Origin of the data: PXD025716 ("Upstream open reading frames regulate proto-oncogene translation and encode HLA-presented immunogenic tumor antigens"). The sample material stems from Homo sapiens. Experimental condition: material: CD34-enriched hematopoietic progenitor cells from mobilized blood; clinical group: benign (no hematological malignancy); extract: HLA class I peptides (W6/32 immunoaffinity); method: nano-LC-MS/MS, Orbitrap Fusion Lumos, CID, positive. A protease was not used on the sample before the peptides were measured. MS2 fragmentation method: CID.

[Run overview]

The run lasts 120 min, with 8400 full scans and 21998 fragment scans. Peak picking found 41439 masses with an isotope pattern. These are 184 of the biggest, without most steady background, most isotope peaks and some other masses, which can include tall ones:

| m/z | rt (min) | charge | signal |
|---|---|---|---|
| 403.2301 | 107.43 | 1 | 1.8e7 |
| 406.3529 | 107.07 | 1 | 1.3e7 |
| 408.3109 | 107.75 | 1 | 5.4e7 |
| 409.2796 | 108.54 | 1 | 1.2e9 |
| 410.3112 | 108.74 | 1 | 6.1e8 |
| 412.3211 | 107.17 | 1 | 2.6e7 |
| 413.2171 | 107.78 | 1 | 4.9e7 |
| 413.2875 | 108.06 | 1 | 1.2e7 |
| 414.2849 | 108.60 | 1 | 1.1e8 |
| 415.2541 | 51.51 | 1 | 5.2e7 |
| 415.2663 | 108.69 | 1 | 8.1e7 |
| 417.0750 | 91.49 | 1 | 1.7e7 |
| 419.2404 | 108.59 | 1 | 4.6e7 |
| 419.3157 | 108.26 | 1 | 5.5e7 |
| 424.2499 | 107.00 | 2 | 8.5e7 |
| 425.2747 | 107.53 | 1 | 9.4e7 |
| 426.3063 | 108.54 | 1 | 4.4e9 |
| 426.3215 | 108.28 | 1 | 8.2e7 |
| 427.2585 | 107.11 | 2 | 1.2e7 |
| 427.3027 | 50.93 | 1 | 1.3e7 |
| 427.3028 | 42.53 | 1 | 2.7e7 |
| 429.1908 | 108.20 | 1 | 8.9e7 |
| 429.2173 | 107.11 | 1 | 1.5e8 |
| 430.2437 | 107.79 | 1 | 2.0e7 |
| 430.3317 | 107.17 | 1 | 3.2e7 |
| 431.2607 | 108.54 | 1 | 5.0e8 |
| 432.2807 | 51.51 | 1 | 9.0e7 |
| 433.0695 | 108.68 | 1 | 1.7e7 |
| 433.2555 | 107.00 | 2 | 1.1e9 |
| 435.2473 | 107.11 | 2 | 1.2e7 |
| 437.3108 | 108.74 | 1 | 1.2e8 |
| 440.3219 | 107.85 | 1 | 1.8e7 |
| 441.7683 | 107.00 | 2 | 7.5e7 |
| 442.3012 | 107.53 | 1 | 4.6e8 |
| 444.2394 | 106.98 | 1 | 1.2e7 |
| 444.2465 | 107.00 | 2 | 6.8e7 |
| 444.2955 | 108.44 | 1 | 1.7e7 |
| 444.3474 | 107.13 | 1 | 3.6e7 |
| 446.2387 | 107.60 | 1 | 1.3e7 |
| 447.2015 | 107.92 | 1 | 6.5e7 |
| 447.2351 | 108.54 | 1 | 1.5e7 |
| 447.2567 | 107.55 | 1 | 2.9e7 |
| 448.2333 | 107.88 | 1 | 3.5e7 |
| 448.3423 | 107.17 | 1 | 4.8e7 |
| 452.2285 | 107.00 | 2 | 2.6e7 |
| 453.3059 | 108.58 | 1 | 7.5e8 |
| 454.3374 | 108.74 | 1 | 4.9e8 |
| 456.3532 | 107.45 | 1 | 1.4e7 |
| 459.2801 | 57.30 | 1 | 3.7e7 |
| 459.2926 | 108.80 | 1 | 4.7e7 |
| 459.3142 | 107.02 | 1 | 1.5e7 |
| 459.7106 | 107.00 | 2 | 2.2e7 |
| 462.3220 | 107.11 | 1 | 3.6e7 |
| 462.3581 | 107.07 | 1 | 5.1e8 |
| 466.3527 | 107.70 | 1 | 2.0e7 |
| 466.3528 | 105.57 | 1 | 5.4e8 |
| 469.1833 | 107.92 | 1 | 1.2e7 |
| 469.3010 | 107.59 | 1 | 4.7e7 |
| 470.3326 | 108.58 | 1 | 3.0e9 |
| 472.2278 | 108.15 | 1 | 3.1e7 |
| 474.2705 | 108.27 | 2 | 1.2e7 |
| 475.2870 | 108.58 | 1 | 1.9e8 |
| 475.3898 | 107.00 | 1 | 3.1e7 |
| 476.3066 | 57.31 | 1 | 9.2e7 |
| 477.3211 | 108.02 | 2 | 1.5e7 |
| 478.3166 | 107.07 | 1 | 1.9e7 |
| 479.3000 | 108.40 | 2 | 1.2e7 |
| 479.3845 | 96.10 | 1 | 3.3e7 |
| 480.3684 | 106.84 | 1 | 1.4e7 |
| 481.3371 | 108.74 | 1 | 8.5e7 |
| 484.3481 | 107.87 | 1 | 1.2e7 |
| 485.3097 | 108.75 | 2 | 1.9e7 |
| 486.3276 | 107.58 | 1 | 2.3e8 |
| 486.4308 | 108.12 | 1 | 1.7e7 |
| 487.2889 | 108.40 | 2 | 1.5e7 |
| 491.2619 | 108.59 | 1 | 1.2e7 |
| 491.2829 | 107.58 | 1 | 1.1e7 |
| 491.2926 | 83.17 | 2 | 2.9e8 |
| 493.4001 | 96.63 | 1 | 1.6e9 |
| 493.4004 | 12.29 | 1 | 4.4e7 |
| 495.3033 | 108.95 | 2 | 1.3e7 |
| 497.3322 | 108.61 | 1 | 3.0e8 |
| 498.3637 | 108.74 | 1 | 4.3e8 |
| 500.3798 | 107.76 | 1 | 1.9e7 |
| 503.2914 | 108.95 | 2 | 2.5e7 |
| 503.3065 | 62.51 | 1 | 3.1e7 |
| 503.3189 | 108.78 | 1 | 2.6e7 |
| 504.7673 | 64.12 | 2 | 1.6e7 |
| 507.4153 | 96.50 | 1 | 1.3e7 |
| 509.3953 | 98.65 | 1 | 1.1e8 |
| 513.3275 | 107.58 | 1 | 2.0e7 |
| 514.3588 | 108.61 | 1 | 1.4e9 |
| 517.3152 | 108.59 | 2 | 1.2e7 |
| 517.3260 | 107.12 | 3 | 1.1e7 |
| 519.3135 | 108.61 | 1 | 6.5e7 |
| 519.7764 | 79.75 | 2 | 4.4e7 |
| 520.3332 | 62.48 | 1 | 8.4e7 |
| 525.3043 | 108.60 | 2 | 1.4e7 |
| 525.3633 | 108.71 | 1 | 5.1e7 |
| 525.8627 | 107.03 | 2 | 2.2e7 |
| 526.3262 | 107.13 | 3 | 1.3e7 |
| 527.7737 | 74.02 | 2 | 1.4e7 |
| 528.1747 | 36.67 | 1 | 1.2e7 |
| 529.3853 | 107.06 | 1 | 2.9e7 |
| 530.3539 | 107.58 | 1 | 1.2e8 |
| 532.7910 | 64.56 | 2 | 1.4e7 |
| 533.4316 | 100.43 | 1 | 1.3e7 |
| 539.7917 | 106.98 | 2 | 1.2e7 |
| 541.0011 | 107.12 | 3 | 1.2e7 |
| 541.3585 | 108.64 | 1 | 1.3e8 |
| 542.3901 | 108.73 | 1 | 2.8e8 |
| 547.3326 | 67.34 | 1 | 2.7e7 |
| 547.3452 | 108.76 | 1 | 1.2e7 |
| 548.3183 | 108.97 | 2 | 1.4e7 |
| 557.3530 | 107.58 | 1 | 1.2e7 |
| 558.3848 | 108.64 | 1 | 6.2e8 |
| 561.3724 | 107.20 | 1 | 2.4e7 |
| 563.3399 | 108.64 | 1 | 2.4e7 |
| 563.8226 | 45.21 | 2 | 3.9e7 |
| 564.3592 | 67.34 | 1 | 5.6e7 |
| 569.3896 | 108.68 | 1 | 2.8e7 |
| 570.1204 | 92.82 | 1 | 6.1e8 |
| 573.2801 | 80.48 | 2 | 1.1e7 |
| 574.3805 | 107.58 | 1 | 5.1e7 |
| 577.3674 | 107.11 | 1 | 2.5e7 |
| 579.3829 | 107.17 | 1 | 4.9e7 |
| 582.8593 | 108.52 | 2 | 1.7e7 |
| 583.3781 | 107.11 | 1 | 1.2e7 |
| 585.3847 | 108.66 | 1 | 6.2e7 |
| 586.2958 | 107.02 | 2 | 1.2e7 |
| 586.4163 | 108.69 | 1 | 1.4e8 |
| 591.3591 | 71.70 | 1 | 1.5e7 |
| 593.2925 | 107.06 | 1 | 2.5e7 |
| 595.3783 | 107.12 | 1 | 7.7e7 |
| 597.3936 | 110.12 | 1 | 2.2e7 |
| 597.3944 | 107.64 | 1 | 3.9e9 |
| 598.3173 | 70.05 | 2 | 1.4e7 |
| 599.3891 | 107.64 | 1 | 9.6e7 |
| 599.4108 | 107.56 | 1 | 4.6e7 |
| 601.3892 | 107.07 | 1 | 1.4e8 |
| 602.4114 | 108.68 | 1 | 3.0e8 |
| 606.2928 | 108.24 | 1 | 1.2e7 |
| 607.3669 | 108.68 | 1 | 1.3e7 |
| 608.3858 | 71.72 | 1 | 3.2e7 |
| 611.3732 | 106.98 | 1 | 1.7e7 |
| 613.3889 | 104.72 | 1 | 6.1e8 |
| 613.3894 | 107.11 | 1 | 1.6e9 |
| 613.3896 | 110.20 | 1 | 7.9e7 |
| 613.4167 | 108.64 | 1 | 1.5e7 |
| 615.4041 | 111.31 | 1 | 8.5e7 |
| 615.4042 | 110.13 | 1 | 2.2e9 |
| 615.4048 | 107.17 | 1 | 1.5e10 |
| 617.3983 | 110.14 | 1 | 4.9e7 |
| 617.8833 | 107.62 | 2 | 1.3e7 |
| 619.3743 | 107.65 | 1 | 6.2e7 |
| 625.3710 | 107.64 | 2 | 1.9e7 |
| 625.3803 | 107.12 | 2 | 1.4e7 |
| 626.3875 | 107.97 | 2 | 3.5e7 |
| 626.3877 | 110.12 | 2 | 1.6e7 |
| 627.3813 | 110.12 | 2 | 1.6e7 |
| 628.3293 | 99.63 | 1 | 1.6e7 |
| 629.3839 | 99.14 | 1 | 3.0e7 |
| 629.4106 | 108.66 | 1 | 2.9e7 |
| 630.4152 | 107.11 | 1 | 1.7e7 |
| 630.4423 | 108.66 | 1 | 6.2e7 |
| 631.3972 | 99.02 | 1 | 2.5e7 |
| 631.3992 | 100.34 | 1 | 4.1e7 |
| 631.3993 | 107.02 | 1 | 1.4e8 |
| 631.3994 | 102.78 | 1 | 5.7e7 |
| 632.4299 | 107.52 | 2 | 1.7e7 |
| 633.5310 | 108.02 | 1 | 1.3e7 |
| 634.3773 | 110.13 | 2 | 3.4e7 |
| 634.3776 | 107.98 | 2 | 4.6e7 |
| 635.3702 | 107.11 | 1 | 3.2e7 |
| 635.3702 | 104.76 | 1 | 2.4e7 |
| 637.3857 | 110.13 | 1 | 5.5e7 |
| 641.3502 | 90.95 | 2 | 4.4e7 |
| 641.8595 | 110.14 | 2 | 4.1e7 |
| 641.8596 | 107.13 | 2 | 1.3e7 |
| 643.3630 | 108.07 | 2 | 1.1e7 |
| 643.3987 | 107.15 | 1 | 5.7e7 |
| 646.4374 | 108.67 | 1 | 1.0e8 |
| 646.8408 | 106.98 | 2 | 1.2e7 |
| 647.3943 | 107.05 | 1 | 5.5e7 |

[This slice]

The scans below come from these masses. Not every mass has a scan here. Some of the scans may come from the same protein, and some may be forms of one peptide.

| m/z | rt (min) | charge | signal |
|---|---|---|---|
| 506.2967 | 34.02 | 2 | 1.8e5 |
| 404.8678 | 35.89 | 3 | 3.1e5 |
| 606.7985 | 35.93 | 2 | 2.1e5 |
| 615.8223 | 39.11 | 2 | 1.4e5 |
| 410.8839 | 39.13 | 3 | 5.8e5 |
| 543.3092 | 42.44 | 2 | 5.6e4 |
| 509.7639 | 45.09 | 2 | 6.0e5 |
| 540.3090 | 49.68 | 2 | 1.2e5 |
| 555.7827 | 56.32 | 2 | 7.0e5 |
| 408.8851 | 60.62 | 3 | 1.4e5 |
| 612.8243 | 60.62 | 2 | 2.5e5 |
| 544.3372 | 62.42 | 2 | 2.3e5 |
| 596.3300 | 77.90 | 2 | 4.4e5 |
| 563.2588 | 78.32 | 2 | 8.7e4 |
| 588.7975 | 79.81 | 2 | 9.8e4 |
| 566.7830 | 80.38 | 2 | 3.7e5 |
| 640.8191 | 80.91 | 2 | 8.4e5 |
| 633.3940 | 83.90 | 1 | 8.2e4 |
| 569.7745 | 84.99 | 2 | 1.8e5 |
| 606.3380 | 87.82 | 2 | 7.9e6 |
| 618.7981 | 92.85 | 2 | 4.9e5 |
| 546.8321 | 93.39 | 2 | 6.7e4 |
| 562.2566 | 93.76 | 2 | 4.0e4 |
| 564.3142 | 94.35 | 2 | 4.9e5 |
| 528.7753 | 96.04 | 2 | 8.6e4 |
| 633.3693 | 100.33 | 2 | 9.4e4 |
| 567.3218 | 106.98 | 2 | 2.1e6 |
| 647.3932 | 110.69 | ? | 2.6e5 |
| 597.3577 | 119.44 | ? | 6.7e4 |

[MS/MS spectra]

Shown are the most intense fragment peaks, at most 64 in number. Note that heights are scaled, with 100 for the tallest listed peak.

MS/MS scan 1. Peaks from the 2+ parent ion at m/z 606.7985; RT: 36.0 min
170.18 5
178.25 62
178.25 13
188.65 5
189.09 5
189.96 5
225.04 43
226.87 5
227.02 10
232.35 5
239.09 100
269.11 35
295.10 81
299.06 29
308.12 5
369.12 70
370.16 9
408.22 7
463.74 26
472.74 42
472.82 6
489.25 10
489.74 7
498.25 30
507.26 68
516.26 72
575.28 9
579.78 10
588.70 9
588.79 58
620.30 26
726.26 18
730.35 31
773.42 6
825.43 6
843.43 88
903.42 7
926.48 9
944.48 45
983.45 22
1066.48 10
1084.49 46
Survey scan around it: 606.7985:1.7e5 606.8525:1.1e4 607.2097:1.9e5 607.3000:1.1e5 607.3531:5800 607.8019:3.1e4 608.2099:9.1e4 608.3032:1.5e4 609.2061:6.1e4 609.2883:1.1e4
Explained peaks: y2+ +SY at 269.11; y3+ +T at 370.16; y5+ +HL at 620.30; y8+ +FSE at 983.45; y9+ +T at 1084.49; b6+ at 730.35; b7+ +L at 843.43; b8+ +T at 944.48; b8++ at 472.74; b9++ +S at 516.26; y9-H2O+ at 1066.48; b5-H2O+ at 575.28; b7-H2O+ at 825.43; b8-H2O+ at 926.48; b8-H2O++ at 463.74; b9-H2O++ at 507.26; TS internal at 189.09
Sequence: KTFSEHLTSY
Conf.: secure
From: Protein phosphatase 1 regulatory subunit 21 (PPP1R21, Q6ZMI0)

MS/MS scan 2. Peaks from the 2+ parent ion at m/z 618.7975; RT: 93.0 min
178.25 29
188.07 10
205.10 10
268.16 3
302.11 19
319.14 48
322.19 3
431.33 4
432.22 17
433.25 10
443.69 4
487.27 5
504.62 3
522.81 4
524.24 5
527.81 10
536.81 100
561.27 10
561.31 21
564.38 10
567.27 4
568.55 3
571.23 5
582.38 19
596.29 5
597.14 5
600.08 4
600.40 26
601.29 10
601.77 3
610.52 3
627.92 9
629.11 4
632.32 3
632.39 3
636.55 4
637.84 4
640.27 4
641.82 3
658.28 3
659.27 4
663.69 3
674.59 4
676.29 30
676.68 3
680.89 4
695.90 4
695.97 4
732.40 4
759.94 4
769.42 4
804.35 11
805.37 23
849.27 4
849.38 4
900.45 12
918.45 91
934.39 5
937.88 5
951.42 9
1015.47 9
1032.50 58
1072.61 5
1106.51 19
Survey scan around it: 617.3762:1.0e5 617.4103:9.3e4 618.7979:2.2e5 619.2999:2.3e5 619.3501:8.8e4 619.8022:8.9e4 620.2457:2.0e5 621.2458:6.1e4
Explained peaks: y1+ +W at 205.10; y2+ +N at 319.14; y3+ +I at 432.22; y4+ +E at 561.27; y5+ +D at 676.29; y6+ +Q at 804.35; y7+ +F at 951.42; b4+ at 433.25; b7+ +QDE at 805.37; b8+ +I at 918.45; b9+ +N at 1032.50; y2-NH3+ at 302.11; y5-H2O+ at 658.28; y5-NH3+ at 659.27; y7-NH3+ at 934.39; b3-H2O+ at 268.16; b8-H2O+ at 900.45; b9-NH3+ at 1015.47
Sequence: ATLFQDEINW
Conf.: secure
From: Ubiquitin carboxyl-terminal hydrolase 11 (USP11, P51784)

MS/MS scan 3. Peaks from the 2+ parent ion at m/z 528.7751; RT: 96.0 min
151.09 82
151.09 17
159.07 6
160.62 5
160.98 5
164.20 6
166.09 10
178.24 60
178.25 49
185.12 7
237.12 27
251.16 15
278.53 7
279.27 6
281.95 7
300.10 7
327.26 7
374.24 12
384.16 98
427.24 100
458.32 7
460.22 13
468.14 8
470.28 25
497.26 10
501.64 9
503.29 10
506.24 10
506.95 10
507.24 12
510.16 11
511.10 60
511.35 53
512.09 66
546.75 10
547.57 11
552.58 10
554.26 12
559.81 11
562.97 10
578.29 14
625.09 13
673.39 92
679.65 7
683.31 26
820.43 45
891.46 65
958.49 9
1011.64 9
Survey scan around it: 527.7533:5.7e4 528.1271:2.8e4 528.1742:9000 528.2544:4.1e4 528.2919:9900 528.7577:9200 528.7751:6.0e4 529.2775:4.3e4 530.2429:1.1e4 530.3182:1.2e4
Explained peaks: y1+ +F at 166.09; y2+ +A at 237.12; y3+ +M(+15.99) at 384.16; y5+ +GI at 554.26; y6+ +E at 683.31; b3+ +IIF at 374.24; b4+ +E at 503.29; b6+ +GI at 673.39; b7+ +M(+15.99) at 820.43; b8+ +A at 891.46
Sequence: IIFEGIM(+15.99)AF
Conf.: secure
From: Uridine-cytidine kinase-like 1 (UCKL1, Q9NWZ5)

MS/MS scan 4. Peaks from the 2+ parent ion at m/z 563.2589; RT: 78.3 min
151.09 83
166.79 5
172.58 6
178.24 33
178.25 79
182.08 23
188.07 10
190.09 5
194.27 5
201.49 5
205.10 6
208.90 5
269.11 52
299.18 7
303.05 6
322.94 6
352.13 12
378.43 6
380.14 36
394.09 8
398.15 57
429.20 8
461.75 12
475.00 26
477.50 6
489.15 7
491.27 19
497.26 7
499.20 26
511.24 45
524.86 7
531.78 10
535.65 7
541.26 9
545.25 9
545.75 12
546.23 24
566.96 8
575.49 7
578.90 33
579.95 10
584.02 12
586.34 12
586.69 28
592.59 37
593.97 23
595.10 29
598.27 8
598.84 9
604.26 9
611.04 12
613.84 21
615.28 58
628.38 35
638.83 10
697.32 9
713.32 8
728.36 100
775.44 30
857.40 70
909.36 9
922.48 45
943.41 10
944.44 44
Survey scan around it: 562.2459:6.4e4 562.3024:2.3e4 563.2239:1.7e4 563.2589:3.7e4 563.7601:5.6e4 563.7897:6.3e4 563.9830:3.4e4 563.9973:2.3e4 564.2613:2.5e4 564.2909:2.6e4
Explained peaks: y1+ +Y at 182.08; y2+ +S at 269.11; y3+ +E at 398.15; y4+ +I at 511.24; y5+ +W at 697.32; b4+ at 429.20; b5+ +W at 615.28; b6+ +I at 728.36; b7+ +E at 857.40; b8+ +S at 944.44; y3-H2O+ at 380.14; y7-H2O+ at 909.36
Sequence: VVDDWIESY
Conf.: secure
From: Cohesin subunit SA-2 (STAG2, Q8N3U4) (or a close relative)
Likely also present: RSLTAVFM(+15.99)W [z=2] - y1+ at 205.10; y2+ at 352.13; y3+ at 499.20; y4+ at 598.27; b6+ at 628.38; b7+ at 775.44; b8+ at 922.48

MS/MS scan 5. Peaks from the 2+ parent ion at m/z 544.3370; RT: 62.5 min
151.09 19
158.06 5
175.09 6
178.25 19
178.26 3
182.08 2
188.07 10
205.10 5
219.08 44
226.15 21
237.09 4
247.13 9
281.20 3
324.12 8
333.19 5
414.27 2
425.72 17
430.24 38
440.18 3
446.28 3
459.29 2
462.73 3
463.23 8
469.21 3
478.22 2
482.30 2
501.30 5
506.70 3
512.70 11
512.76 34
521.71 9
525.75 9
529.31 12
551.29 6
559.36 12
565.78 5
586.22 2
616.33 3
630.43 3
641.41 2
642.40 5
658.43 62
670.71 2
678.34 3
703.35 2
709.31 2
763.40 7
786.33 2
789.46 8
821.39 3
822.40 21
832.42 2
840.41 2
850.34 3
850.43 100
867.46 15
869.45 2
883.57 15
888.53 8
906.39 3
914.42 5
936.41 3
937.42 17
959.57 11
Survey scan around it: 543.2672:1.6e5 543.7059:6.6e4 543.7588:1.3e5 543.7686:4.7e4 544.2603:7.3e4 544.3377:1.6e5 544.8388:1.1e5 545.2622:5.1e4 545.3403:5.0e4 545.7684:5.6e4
Explained peaks: y1+ +W at 205.10; y2+ +K at 333.19; y3+ +P at 430.24; y4+ +V at 529.31; y5+ +L at 642.40; y6+ +F at 789.46; y7+ +V at 888.53; y8+ +A at 959.57; b4+ at 446.28; b5+ +L at 559.36; b6+ +V at 658.43; b8+ +PK at 883.57; b3-H2O+ at 281.20; b6-NH3+ at 641.41; a6+ at 630.43; VFLV internal at 459.29
Sequence: KAVFLVPKW
Conf.: secure
From: Rab3 GTPase-activating protein non-catalytic subunit (RAB3GAP2, Q9H2M9)

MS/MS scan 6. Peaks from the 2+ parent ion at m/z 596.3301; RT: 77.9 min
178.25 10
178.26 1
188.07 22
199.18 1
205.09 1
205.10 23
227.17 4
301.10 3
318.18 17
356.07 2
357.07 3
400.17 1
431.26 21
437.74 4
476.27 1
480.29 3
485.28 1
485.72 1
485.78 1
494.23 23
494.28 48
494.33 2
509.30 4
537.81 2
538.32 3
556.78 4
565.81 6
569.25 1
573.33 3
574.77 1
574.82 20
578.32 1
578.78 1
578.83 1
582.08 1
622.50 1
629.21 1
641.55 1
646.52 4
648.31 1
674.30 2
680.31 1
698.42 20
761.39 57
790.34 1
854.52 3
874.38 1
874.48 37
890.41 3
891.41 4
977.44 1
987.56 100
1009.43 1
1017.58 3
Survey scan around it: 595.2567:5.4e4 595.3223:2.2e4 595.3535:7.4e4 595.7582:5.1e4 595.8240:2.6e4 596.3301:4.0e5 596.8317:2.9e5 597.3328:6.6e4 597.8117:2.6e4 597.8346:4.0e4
Explained peaks: y1+ +W at 205.10; y2+ +L at 318.18; y3+ +L at 431.26; y6+ +PGI at 698.42; y7+ +R at 854.52; y8+ +Y at 1017.58; y8++ at 509.30; b4+ at 494.23; b6+ +PG at 648.31; b7+ +I at 761.39; b8+ +L at 874.48; b8++ at 437.74; b9+ +L at 987.56; b9++ at 494.28; b9-H2O++ at 485.28; IL-CO internal at 199.18; IL internal at 227.17
Sequence: SSYRPGILLW
Conf.: secure
From: Integrin alpha-IIb (ITGA2B, P08514)

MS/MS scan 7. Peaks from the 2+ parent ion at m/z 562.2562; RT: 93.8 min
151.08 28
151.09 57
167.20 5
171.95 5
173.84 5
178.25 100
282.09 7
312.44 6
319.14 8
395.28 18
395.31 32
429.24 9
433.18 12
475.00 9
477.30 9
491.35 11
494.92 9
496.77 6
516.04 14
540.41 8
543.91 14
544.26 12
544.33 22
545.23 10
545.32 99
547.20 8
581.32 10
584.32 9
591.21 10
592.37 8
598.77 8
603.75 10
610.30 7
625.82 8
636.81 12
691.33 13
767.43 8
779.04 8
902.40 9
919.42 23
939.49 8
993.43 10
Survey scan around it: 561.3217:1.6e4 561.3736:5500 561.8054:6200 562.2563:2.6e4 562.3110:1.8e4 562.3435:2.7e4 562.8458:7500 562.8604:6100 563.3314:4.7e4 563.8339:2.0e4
Explained peaks: y2+ +NW at 319.14; y3+ +N at 433.18; b4+ at 429.24; b5+ +D at 544.26; b6+ +F at 691.33; b8+ +NN at 919.42; b8-NH3+ at 902.40
Sequence: LSLDDFNNW
Conf.: probable
From: Heparan-alpha-glucosaminide N-acetyltransferase (HGSNAT, Q68CP4)

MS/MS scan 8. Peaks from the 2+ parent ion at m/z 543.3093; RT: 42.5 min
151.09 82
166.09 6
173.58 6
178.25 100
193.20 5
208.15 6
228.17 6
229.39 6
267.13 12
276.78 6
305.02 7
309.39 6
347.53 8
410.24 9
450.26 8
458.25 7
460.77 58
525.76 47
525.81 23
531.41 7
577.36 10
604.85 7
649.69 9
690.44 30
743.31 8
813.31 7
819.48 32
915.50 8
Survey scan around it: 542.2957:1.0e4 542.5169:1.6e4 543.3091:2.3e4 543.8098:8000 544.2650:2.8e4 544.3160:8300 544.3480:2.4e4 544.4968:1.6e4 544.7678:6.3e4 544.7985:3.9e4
Explained peaks: y1+ +F at 166.09; y2+ +T at 267.13; y7+ at 915.50; y7++ at 458.25; b5+ at 577.36; b6+ +L at 690.44; b7+ +E at 819.48; b7++ at 410.24; b8++ +T at 460.77
Sequence: AVLRHLETF
Conf.: secure
From: Cyclin-dependent kinase 6 (CDK6, Q00534)

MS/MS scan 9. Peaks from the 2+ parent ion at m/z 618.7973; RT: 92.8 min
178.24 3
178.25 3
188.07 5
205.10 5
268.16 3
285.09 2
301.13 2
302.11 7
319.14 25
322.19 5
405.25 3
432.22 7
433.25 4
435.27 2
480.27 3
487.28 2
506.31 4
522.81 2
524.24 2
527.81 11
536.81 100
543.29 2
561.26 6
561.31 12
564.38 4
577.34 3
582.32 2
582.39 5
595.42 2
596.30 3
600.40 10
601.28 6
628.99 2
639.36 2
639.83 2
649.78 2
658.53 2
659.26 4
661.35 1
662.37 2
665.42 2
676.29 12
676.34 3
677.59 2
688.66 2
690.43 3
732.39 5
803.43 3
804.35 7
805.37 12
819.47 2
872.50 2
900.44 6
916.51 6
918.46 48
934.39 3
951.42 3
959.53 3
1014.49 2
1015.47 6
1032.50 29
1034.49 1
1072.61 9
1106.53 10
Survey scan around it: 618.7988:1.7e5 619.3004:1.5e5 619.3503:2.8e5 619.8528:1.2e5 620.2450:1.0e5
The same precursor as scan 2 and at about the same time. The peaks in common include scan 2's b8+, b9+, y1+, y2+, y3+, y5+, y6+ and y7+.
Explained peaks: y1+ +W at 205.10; y2+ +N at 319.14; y3+ +I at 432.22; y5+ +DE at 676.29; y6+ +Q at 804.35; y7+ +F at 951.42; b4+ at 433.25; b5+ +Q at 561.31; b7+ +DE at 805.37; b8+ +I at 918.46; b9+ +N at 1032.50; y2-H2O+ at 301.13; y2-NH3+ at 302.11; y5-NH3+ at 659.26; y7-NH3+ at 934.39; b3-H2O+ at 268.16; b5-H2O+ at 543.29; b8-H2O+ at 900.44; b9-H2O+ at 1014.49; b9-NH3+ at 1015.47; a4+ at 405.25
Sequence: ATLFQDEINW
Conf.: secure
From: Ubiquitin carboxyl-terminal hydrolase 11 (USP11, P51784)

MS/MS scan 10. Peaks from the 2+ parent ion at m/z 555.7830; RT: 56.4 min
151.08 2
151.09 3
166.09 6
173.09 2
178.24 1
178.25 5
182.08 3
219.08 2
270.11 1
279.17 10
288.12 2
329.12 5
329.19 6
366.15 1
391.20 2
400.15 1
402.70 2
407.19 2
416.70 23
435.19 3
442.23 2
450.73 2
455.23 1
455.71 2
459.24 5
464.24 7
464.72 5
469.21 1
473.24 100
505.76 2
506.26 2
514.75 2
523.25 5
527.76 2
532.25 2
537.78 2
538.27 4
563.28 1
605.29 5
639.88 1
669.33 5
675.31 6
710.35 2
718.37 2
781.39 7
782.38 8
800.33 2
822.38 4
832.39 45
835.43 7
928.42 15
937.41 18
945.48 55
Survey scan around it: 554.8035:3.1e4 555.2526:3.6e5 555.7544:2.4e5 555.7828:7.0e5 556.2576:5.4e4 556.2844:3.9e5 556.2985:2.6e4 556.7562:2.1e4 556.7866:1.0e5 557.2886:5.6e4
Explained peaks: y1+ +F at 166.09; y2+ +L at 279.17; y3+ +Y at 442.23; y6+ +PEN at 782.38; b3+ +RAT at 329.19; b6+ +PEN at 669.33; b7+ +Y at 832.39; b7++ at 416.70; b8+ +L at 945.48; b8++ at 473.24; b8-H2O++ at 464.24; NYL internal at 391.20
Sequence: RATPENYLF
Conf.: secure
From: HLA class II histocompatibility antigen, DP beta 1 chain (HLA-DPB1, P04440)
Likely also present: ATDFKFAM(+15.99)Y [z=2] - b2+ at 173.09; y1+ at 182.08; b3+ at 288.12; y2+ at 329.12; y3+ at 400.15; b4+ at 435.19; b5+ at 563.28; y5+ at 675.31; b6+ at 710.35; b7+ at 781.39; y6+ at 822.38; b8+ at 928.42; y7+ at 937.41

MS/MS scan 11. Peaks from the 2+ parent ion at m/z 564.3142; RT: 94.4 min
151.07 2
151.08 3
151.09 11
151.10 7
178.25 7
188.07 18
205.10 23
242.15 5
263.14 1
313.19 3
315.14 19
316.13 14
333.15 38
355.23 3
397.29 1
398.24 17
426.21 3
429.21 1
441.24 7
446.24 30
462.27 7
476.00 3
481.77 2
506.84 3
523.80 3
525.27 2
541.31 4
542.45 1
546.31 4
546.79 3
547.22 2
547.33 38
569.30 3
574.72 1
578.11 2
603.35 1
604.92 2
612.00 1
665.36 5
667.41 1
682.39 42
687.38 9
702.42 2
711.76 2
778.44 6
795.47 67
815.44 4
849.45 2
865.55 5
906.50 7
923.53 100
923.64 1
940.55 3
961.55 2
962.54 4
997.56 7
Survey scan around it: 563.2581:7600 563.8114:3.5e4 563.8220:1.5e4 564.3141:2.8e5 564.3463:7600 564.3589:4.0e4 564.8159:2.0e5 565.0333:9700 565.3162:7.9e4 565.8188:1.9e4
Explained peaks: y1+ +W at 205.10; y2+ +Q at 333.15; y3+ +L at 446.24; y5+ +QL at 687.38; y6+ +Q at 815.44; b3+ +QAL at 313.19; b4+ +Q at 441.24; b5+ +Q at 569.30; b6+ +L at 682.39; b7+ +L at 795.47; b8+ +Q at 923.53; y2-H2O+ at 315.14; y2-NH3+ at 316.13; y3-NH3+ at 429.21; y4-H2O+ at 541.31; b6-NH3+ at 665.36; b7-NH3+ at 778.44; b8-NH3+ at 906.50; LQ internal at 242.15; QLL internal at 355.23
Sequence: QALQQLLQW
Conf.: secure
From: Mediator of RNA polymerase II transcription subunit 16 (MED16, Q9Y2X0)

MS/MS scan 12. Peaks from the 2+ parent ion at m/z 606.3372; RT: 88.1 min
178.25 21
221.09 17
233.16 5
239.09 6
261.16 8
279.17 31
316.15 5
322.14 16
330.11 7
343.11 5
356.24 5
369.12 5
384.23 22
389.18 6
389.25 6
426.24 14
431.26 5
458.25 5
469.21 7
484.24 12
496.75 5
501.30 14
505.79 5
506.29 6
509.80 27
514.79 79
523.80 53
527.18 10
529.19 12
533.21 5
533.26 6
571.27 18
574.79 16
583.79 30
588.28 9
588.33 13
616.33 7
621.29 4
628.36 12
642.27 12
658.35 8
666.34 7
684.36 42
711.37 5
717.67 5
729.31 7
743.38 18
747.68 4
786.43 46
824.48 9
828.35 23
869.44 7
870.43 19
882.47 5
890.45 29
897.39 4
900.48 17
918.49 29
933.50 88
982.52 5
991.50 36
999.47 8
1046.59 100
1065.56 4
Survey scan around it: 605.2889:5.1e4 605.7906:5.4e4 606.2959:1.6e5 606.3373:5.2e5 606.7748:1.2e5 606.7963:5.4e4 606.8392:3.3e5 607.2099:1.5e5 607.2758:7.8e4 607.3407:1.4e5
Explained peaks: y2+ +LF at 279.17; y3+ +F at 426.24; y6+ +DGL at 711.37; y8+ +GT at 869.44; y9+ +L at 982.52; b5+ at 501.30; b6+ +D at 616.33; b8+ +GL at 786.43; b9+ +F at 933.50; b10+ +L at 1046.59; b10++ at 523.80; y2-H2O+ at 261.16; y10-H2O+ at 1065.56; b9-H2O++ at 458.25; b10-H2O++ at 514.79; GLFL internal at 431.26
Sequence: KTLGTDGLFLF
Conf.: secure
From: Selenoprotein N (SELENON, Q9NZV5)

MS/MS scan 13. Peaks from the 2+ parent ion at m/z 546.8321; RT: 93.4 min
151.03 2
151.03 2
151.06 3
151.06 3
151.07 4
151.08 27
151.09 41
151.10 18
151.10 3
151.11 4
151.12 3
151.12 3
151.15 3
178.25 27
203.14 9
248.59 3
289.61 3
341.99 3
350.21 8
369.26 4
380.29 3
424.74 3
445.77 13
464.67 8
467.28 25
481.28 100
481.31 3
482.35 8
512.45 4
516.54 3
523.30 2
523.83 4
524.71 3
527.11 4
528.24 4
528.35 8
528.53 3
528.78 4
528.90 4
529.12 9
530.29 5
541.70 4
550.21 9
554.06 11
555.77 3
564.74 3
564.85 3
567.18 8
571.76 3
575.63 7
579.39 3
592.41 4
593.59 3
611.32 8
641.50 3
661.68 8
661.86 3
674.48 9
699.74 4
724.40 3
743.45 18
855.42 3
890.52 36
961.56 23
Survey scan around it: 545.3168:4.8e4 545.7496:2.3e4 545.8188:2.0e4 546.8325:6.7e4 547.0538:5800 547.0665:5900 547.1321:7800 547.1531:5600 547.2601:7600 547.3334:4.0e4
Explained peaks: y2+ +AL at 203.14; y3+ +F at 350.21; y6+ +GGF at 611.32; y7+ +L at 724.40; b3+ +RVL at 369.26; b4+ +L at 482.35; b7+ +GGF at 743.45; b8+ +F at 890.52; b8++ at 445.77; b9+ +A at 961.56; b9++ at 481.28
Sequence: RVLLGGFFAL
Conf.: secure
From: Transmembrane protein 35B (TMEM35B, Q8NCS4)

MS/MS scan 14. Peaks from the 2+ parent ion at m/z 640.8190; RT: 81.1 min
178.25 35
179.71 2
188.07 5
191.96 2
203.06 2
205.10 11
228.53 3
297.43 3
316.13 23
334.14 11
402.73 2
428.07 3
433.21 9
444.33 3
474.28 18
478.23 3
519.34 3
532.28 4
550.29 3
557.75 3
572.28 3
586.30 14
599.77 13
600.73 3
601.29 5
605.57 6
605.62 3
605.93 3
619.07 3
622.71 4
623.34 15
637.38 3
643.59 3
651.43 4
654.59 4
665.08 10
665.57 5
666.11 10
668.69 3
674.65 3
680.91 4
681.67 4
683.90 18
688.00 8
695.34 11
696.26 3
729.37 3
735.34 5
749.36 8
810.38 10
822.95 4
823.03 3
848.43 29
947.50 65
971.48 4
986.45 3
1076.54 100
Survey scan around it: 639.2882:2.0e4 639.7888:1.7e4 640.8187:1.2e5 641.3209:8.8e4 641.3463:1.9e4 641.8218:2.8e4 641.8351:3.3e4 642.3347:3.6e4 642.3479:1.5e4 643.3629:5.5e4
Explained peaks: y1+ +W at 205.10; y2+ +E at 334.14; y3+ +V at 433.21; y4+ +V at 532.28; y5+ +Y at 695.34; b5+ at 586.30; b6+ +Y at 749.36; b7+ +V at 848.43; b8+ +V at 947.50; b9+ +E at 1076.54; y2-H2O+ at 316.13
Sequence: KAWAEYVVEW
Conf.: secure
From: Small integral membrane protein 15 (SMIM15, Q7Z3B0)

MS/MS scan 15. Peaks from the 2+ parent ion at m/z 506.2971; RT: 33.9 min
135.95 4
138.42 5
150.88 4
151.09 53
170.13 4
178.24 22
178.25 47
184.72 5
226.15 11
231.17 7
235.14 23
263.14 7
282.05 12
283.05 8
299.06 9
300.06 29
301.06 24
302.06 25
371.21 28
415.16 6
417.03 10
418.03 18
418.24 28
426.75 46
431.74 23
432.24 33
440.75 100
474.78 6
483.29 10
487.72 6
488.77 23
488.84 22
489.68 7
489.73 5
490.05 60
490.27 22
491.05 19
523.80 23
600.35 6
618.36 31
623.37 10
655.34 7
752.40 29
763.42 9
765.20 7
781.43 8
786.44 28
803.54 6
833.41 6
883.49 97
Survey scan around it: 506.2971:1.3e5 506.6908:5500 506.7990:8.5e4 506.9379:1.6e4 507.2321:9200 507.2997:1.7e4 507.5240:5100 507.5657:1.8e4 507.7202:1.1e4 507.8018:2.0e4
Explained peaks: y2+ +VL at 231.17; y5+ +TKY at 623.37; y6+ +Y at 786.44; y7+ +P at 883.49; b2+ +KP at 226.15; b4+ +YT at 490.27; b5+ +K at 618.36; b6+ +Y at 781.43; b7++ +V at 440.75; b3-H2O+ at 371.21; b5-H2O+ at 600.35; b6-H2O+ at 763.42; b7-H2O++ at 431.74; b7-NH3++ at 432.24; PYTKYV internal at 752.40
Sequence: KPYTKYVL
Conf.: secure
From: Receptor-type tyrosine-protein phosphatase C (PTPRC, P08575)

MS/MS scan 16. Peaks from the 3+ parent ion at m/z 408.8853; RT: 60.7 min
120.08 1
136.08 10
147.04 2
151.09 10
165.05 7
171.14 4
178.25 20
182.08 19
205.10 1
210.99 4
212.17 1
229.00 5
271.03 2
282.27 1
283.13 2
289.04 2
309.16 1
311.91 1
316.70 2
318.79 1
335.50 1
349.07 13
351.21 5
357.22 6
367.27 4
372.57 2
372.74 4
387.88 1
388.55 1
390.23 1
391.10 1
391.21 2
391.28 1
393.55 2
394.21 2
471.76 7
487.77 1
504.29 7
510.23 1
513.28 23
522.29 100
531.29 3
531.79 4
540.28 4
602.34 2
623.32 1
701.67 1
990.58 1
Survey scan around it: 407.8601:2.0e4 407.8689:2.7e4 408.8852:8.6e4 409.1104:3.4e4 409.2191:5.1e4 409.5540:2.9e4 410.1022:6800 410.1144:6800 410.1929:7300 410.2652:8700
Explained peaks: y1+ +Y at 182.08; y2+ +T at 283.13; b3+ +RSL at 357.22; b4+ +F at 504.29; b5++ +K at 316.70; b6++ +F at 390.23; b7++ +Y at 471.76; b8++ +T at 522.29; b8-H2O++ at 513.28; KFYT internal at 540.28; imm(F) at 120.08; imm(Y) at 136.08
Sequence: RSLFKFYTY
Conf.: secure
From: E3 ubiquitin-protein ligase RNF139 (RNF139, Q8WU17)

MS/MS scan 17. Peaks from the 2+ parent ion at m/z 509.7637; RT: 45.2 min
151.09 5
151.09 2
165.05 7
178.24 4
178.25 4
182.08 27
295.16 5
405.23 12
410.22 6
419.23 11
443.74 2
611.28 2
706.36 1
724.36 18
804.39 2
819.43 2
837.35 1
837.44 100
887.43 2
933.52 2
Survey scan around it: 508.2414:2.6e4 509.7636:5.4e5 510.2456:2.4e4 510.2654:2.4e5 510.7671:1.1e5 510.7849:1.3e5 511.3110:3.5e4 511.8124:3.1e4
Explained peaks: y1+ +Y at 182.08; y2+ +I at 295.16; y7+ at 804.39; b6+ at 611.28; b7+ +L at 724.36; b8+ +I at 837.44; b8++ at 419.23; y8-H2O+ at 887.43; b7-H2O+ at 706.36; b8-H2O+ at 819.43; b8-H2O++ at 410.22
Sequence: ITDHGSLIY
Conf.: secure
From: E3 ubiquitin-protein ligase TRIM21 (TRIM21, P19474)

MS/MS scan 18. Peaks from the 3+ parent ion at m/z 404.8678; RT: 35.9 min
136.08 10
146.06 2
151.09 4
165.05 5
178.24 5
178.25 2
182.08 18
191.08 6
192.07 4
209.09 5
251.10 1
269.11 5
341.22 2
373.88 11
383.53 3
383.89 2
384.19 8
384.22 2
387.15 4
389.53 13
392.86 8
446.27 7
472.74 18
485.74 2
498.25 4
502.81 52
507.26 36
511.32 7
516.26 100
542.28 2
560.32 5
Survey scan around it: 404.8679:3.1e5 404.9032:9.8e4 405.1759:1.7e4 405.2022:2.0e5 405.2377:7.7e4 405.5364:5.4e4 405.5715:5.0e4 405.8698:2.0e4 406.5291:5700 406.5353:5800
Same neutral mass as scan 1, at another charge and at about the same time. Recurring here: scan 1's b8++, b9++ and y2+.
Explained peaks: y1+ +Y at 182.08; y2+ +S at 269.11; b8++ at 472.74; b9++ +S at 516.26; y2-H2O+ at 251.10; b9-H2O++ at 507.26; imm(Y) at 136.08
Sequence: KTFSEHLTSY
Conf.: uncertain
From: Protein phosphatase 1 regulatory subunit 21 (PPP1R21, Q6ZMI0), if the peptide is right

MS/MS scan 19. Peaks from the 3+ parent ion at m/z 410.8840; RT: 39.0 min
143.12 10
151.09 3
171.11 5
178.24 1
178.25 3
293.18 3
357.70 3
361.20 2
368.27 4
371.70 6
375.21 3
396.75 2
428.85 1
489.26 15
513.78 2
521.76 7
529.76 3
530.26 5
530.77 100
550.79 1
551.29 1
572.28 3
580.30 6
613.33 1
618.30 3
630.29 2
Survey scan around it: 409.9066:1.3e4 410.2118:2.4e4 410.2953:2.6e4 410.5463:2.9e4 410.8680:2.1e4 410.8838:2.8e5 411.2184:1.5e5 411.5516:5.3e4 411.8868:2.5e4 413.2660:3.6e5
Explained peaks: y2+ +RW at 361.20; y3+ +Q at 489.26; y4+ +E at 618.30; y7++ +KQW at 530.77; y8++ +V at 580.30; b2+ +AV at 171.11; b6++ at 371.70; b8++ +QR at 513.78; y7-H2O++ at 521.76; a2+ at 143.12; KQWE internal at 572.28
Sequence: AVKQWEQRW
Conf.: secure
From: Mediator of RNA polymerase II transcription subunit 16 (MED16, Q9Y2X0)

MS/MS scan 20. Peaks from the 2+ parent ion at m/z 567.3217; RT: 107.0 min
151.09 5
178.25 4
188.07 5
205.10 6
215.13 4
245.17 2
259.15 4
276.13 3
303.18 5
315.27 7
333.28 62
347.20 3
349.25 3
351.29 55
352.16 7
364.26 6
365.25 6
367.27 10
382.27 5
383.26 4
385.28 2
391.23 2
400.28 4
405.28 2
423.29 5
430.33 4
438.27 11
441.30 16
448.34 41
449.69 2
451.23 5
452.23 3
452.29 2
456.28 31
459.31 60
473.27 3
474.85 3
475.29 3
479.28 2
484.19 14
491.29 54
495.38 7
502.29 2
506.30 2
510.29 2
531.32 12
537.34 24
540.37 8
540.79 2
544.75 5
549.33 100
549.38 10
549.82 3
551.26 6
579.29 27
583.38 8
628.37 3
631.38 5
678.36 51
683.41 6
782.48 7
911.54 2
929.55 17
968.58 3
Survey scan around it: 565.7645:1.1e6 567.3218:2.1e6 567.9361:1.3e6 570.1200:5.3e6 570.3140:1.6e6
Explained peaks: y1+ +W at 205.10; y2+ +F at 352.16; y3+ +V at 451.23; y4+ +Q at 579.29; y5+ +V at 678.36; b5+ at 456.28; b7+ +VQ at 683.41; b8+ +V at 782.48; b9+ +F at 929.55; b5-H2O+ at 438.27; b6-H2O+ at 537.34; b9-H2O+ at 911.54; LGIV internal at 383.26
Sequence: ATLGIVQVFW
Conf.: secure
From: V-type proton ATPase catalytic subunit A (ATP6V1A, P38606)

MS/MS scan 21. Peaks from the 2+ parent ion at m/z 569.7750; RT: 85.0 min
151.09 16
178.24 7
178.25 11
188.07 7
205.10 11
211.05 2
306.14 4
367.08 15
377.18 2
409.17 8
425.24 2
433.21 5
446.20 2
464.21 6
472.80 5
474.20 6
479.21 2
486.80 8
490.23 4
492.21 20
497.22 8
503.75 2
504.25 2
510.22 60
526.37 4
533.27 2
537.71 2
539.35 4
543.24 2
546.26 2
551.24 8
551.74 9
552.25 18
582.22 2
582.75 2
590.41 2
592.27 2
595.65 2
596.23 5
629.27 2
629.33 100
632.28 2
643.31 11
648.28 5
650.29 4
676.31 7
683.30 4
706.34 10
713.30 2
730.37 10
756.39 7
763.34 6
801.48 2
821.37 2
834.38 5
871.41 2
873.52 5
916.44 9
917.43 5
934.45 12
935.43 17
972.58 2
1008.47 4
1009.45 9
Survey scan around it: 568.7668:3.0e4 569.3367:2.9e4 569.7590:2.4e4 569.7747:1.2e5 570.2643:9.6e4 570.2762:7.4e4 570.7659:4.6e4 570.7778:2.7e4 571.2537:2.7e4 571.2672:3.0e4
Explained peaks: y1+ +W at 205.10; y3+ +DL at 433.21; y5+ +PV at 629.33; y6+ +T at 730.37; b4+ at 409.17; b5+ +T at 510.22; b7+ +PV at 706.34; b8+ +D at 821.37; b9+ +L at 934.45; b5-H2O+ at 492.21; b9-H2O+ at 916.44; PVDL internal at 425.24
Sequence: SSYATPVDLW
Conf.: secure
From: Cyclin-dependent kinase 6 (CDK6, Q00534)
Likely also present: QTLM(+15.99)WSATW [z=2] - y2+ at 306.14; y3+ at 377.18; y4+ at 464.21; b4+ at 490.23; y5+ at 650.29; b5+ at 676.31; b6+ at 763.34; b7+ at 834.38; b8+ at 935.43

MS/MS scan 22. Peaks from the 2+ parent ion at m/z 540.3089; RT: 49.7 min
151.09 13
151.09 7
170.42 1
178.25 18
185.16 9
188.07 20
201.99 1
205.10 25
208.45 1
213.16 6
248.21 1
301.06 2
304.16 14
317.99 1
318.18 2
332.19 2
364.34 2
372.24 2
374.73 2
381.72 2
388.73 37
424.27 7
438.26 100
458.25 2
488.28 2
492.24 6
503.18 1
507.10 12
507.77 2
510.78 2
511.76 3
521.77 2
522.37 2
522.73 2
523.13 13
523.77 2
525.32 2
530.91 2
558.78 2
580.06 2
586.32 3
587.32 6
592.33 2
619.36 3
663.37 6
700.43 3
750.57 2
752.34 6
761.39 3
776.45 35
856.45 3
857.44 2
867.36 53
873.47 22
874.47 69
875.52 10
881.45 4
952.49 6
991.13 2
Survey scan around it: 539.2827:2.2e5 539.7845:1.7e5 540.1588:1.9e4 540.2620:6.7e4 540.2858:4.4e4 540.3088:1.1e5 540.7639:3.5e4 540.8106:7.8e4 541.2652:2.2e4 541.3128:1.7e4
Explained peaks: y1+ +W at 205.10; y2+ +V at 304.16; y4+ +AI at 488.28; b5+ at 592.33; b6+ +A at 663.37; b6++ at 332.19; b7+ +I at 776.45; b7++ at 388.73; b8+ +V at 875.52; b8++ at 438.26; IV-CO internal at 185.16; IV internal at 213.16
Sequence: HARNLAIVW
Conf.: favoured
Competing matches: HARNLALVW, outside chance
I/L variants: identical fragment masses.
From: Rho GTPase-activating protein 30 (ARHGAP30, Q7Z6I6) (or a close relative)

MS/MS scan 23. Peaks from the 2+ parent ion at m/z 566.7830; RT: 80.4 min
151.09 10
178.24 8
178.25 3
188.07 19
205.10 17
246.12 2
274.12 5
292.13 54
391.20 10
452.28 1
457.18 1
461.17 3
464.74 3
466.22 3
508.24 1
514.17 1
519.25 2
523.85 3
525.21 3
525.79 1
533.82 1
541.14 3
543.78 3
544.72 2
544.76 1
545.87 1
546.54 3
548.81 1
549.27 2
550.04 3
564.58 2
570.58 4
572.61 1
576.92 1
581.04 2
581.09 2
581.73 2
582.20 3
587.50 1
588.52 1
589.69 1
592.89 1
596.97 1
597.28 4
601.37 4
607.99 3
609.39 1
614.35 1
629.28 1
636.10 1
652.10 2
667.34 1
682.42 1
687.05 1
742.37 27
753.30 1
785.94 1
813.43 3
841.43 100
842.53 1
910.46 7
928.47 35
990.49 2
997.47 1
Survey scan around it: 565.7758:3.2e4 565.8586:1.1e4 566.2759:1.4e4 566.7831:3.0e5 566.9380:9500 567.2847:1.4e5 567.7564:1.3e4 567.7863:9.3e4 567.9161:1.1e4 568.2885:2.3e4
Explained peaks: y1+ +W at 205.10; y2+ +S at 292.13; y3+ +V at 391.20; y5+ +YL at 667.34; b4+ at 466.22; b5+ +Y at 629.28; b6+ +L at 742.37; b7+ +V at 841.43; b8+ +S at 928.47; b8++ at 464.74; y2-H2O+ at 274.12; b8-H2O+ at 910.46
Sequence: AAWHYLVSW
Conf.: secure
From: Ubiquitin carboxyl-terminal hydrolase 11 (USP11, P51784)

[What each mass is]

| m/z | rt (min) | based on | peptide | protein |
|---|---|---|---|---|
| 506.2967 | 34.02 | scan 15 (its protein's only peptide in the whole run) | KPYTKYVL | PTPRC (rests on one peptide) |
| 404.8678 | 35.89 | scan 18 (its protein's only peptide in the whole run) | KTFSEHLTSY (uncertain) | PPP1R21, if the peptide is right (rests on one peptide) |
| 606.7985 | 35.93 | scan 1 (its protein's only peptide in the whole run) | KTFSEHLTSY | PPP1R21 (rests on one peptide) |
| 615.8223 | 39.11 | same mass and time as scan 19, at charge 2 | AVKQWEQRW | MED16 |
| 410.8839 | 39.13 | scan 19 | AVKQWEQRW | MED16 |
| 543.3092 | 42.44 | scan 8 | AVLRHLETF | CDK6 |
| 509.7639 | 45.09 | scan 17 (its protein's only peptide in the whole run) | ITDHGSLIY | TRIM21 (rests on one peptide) |
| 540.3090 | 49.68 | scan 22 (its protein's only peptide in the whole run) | HARNLAIVW (I or L uncertain) | ARHGAP30 (or a close relative) (rests on one peptide) |
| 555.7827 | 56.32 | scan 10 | RATPENYLF | HLA-DPB1 |
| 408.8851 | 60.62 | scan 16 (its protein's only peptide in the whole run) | RSLFKFYTY | RNF139 (rests on one peptide) |
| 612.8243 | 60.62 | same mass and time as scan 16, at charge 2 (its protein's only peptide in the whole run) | RSLFKFYTY | RNF139 (rests on one peptide) |
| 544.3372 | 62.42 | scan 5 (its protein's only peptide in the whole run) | KAVFLVPKW | RAB3GAP2 (rests on one peptide) |
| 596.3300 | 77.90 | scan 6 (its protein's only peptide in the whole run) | SSYRPGILLW | ITGA2B (rests on one peptide) |
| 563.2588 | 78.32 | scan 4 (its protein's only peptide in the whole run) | VVDDWIESY | STAG2 (or a close relative) (rests on one peptide) |
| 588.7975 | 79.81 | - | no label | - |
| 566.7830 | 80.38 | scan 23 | AAWHYLVSW | USP11 |
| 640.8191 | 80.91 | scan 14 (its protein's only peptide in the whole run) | KAWAEYVVEW | SMIM15 (rests on one peptide) |
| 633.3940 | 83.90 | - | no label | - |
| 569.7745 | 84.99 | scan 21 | SSYATPVDLW | CDK6 |
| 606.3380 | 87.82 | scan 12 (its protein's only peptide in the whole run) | KTLGTDGLFLF | SELENON (rests on one peptide) |
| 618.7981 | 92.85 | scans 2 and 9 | ATLFQDEINW | USP11 |
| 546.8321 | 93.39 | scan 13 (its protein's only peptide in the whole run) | RVLLGGFFAL | TMEM35B (rests on one peptide) |
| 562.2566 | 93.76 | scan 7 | LSLDDFNNW | HGSNAT |
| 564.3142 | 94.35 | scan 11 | QALQQLLQW | MED16 |
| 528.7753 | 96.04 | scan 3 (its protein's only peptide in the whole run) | IIFEGIM(+15.99)AF | UCKL1 (rests on one peptide) |
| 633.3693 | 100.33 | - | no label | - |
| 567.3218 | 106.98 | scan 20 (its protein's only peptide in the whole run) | ATLGIVQVFW | ATP6V1A (rests on one peptide) |
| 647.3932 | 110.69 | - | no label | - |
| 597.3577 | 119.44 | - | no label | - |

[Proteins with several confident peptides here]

- Scans 2, 9 and 23: 2 peptides of Ubiquitin carboxyl-terminal hydrolase 11 (USP11, P51784). These scans cover residues 134-143 and 161-169 of its 963 residues.
- Scans 8 and 21: 2 peptides of Cyclin-dependent kinase 6 (CDK6, Q00534). These scans cover residues 63-71 and 194-203 of its 326 residues.
- Scans 11 and 19: 2 peptides of Mediator of RNA polymerase II transcription subunit 16 (MED16, Q9Y2X0). These scans cover residues 612-620 and 815-823 of its 877 residues.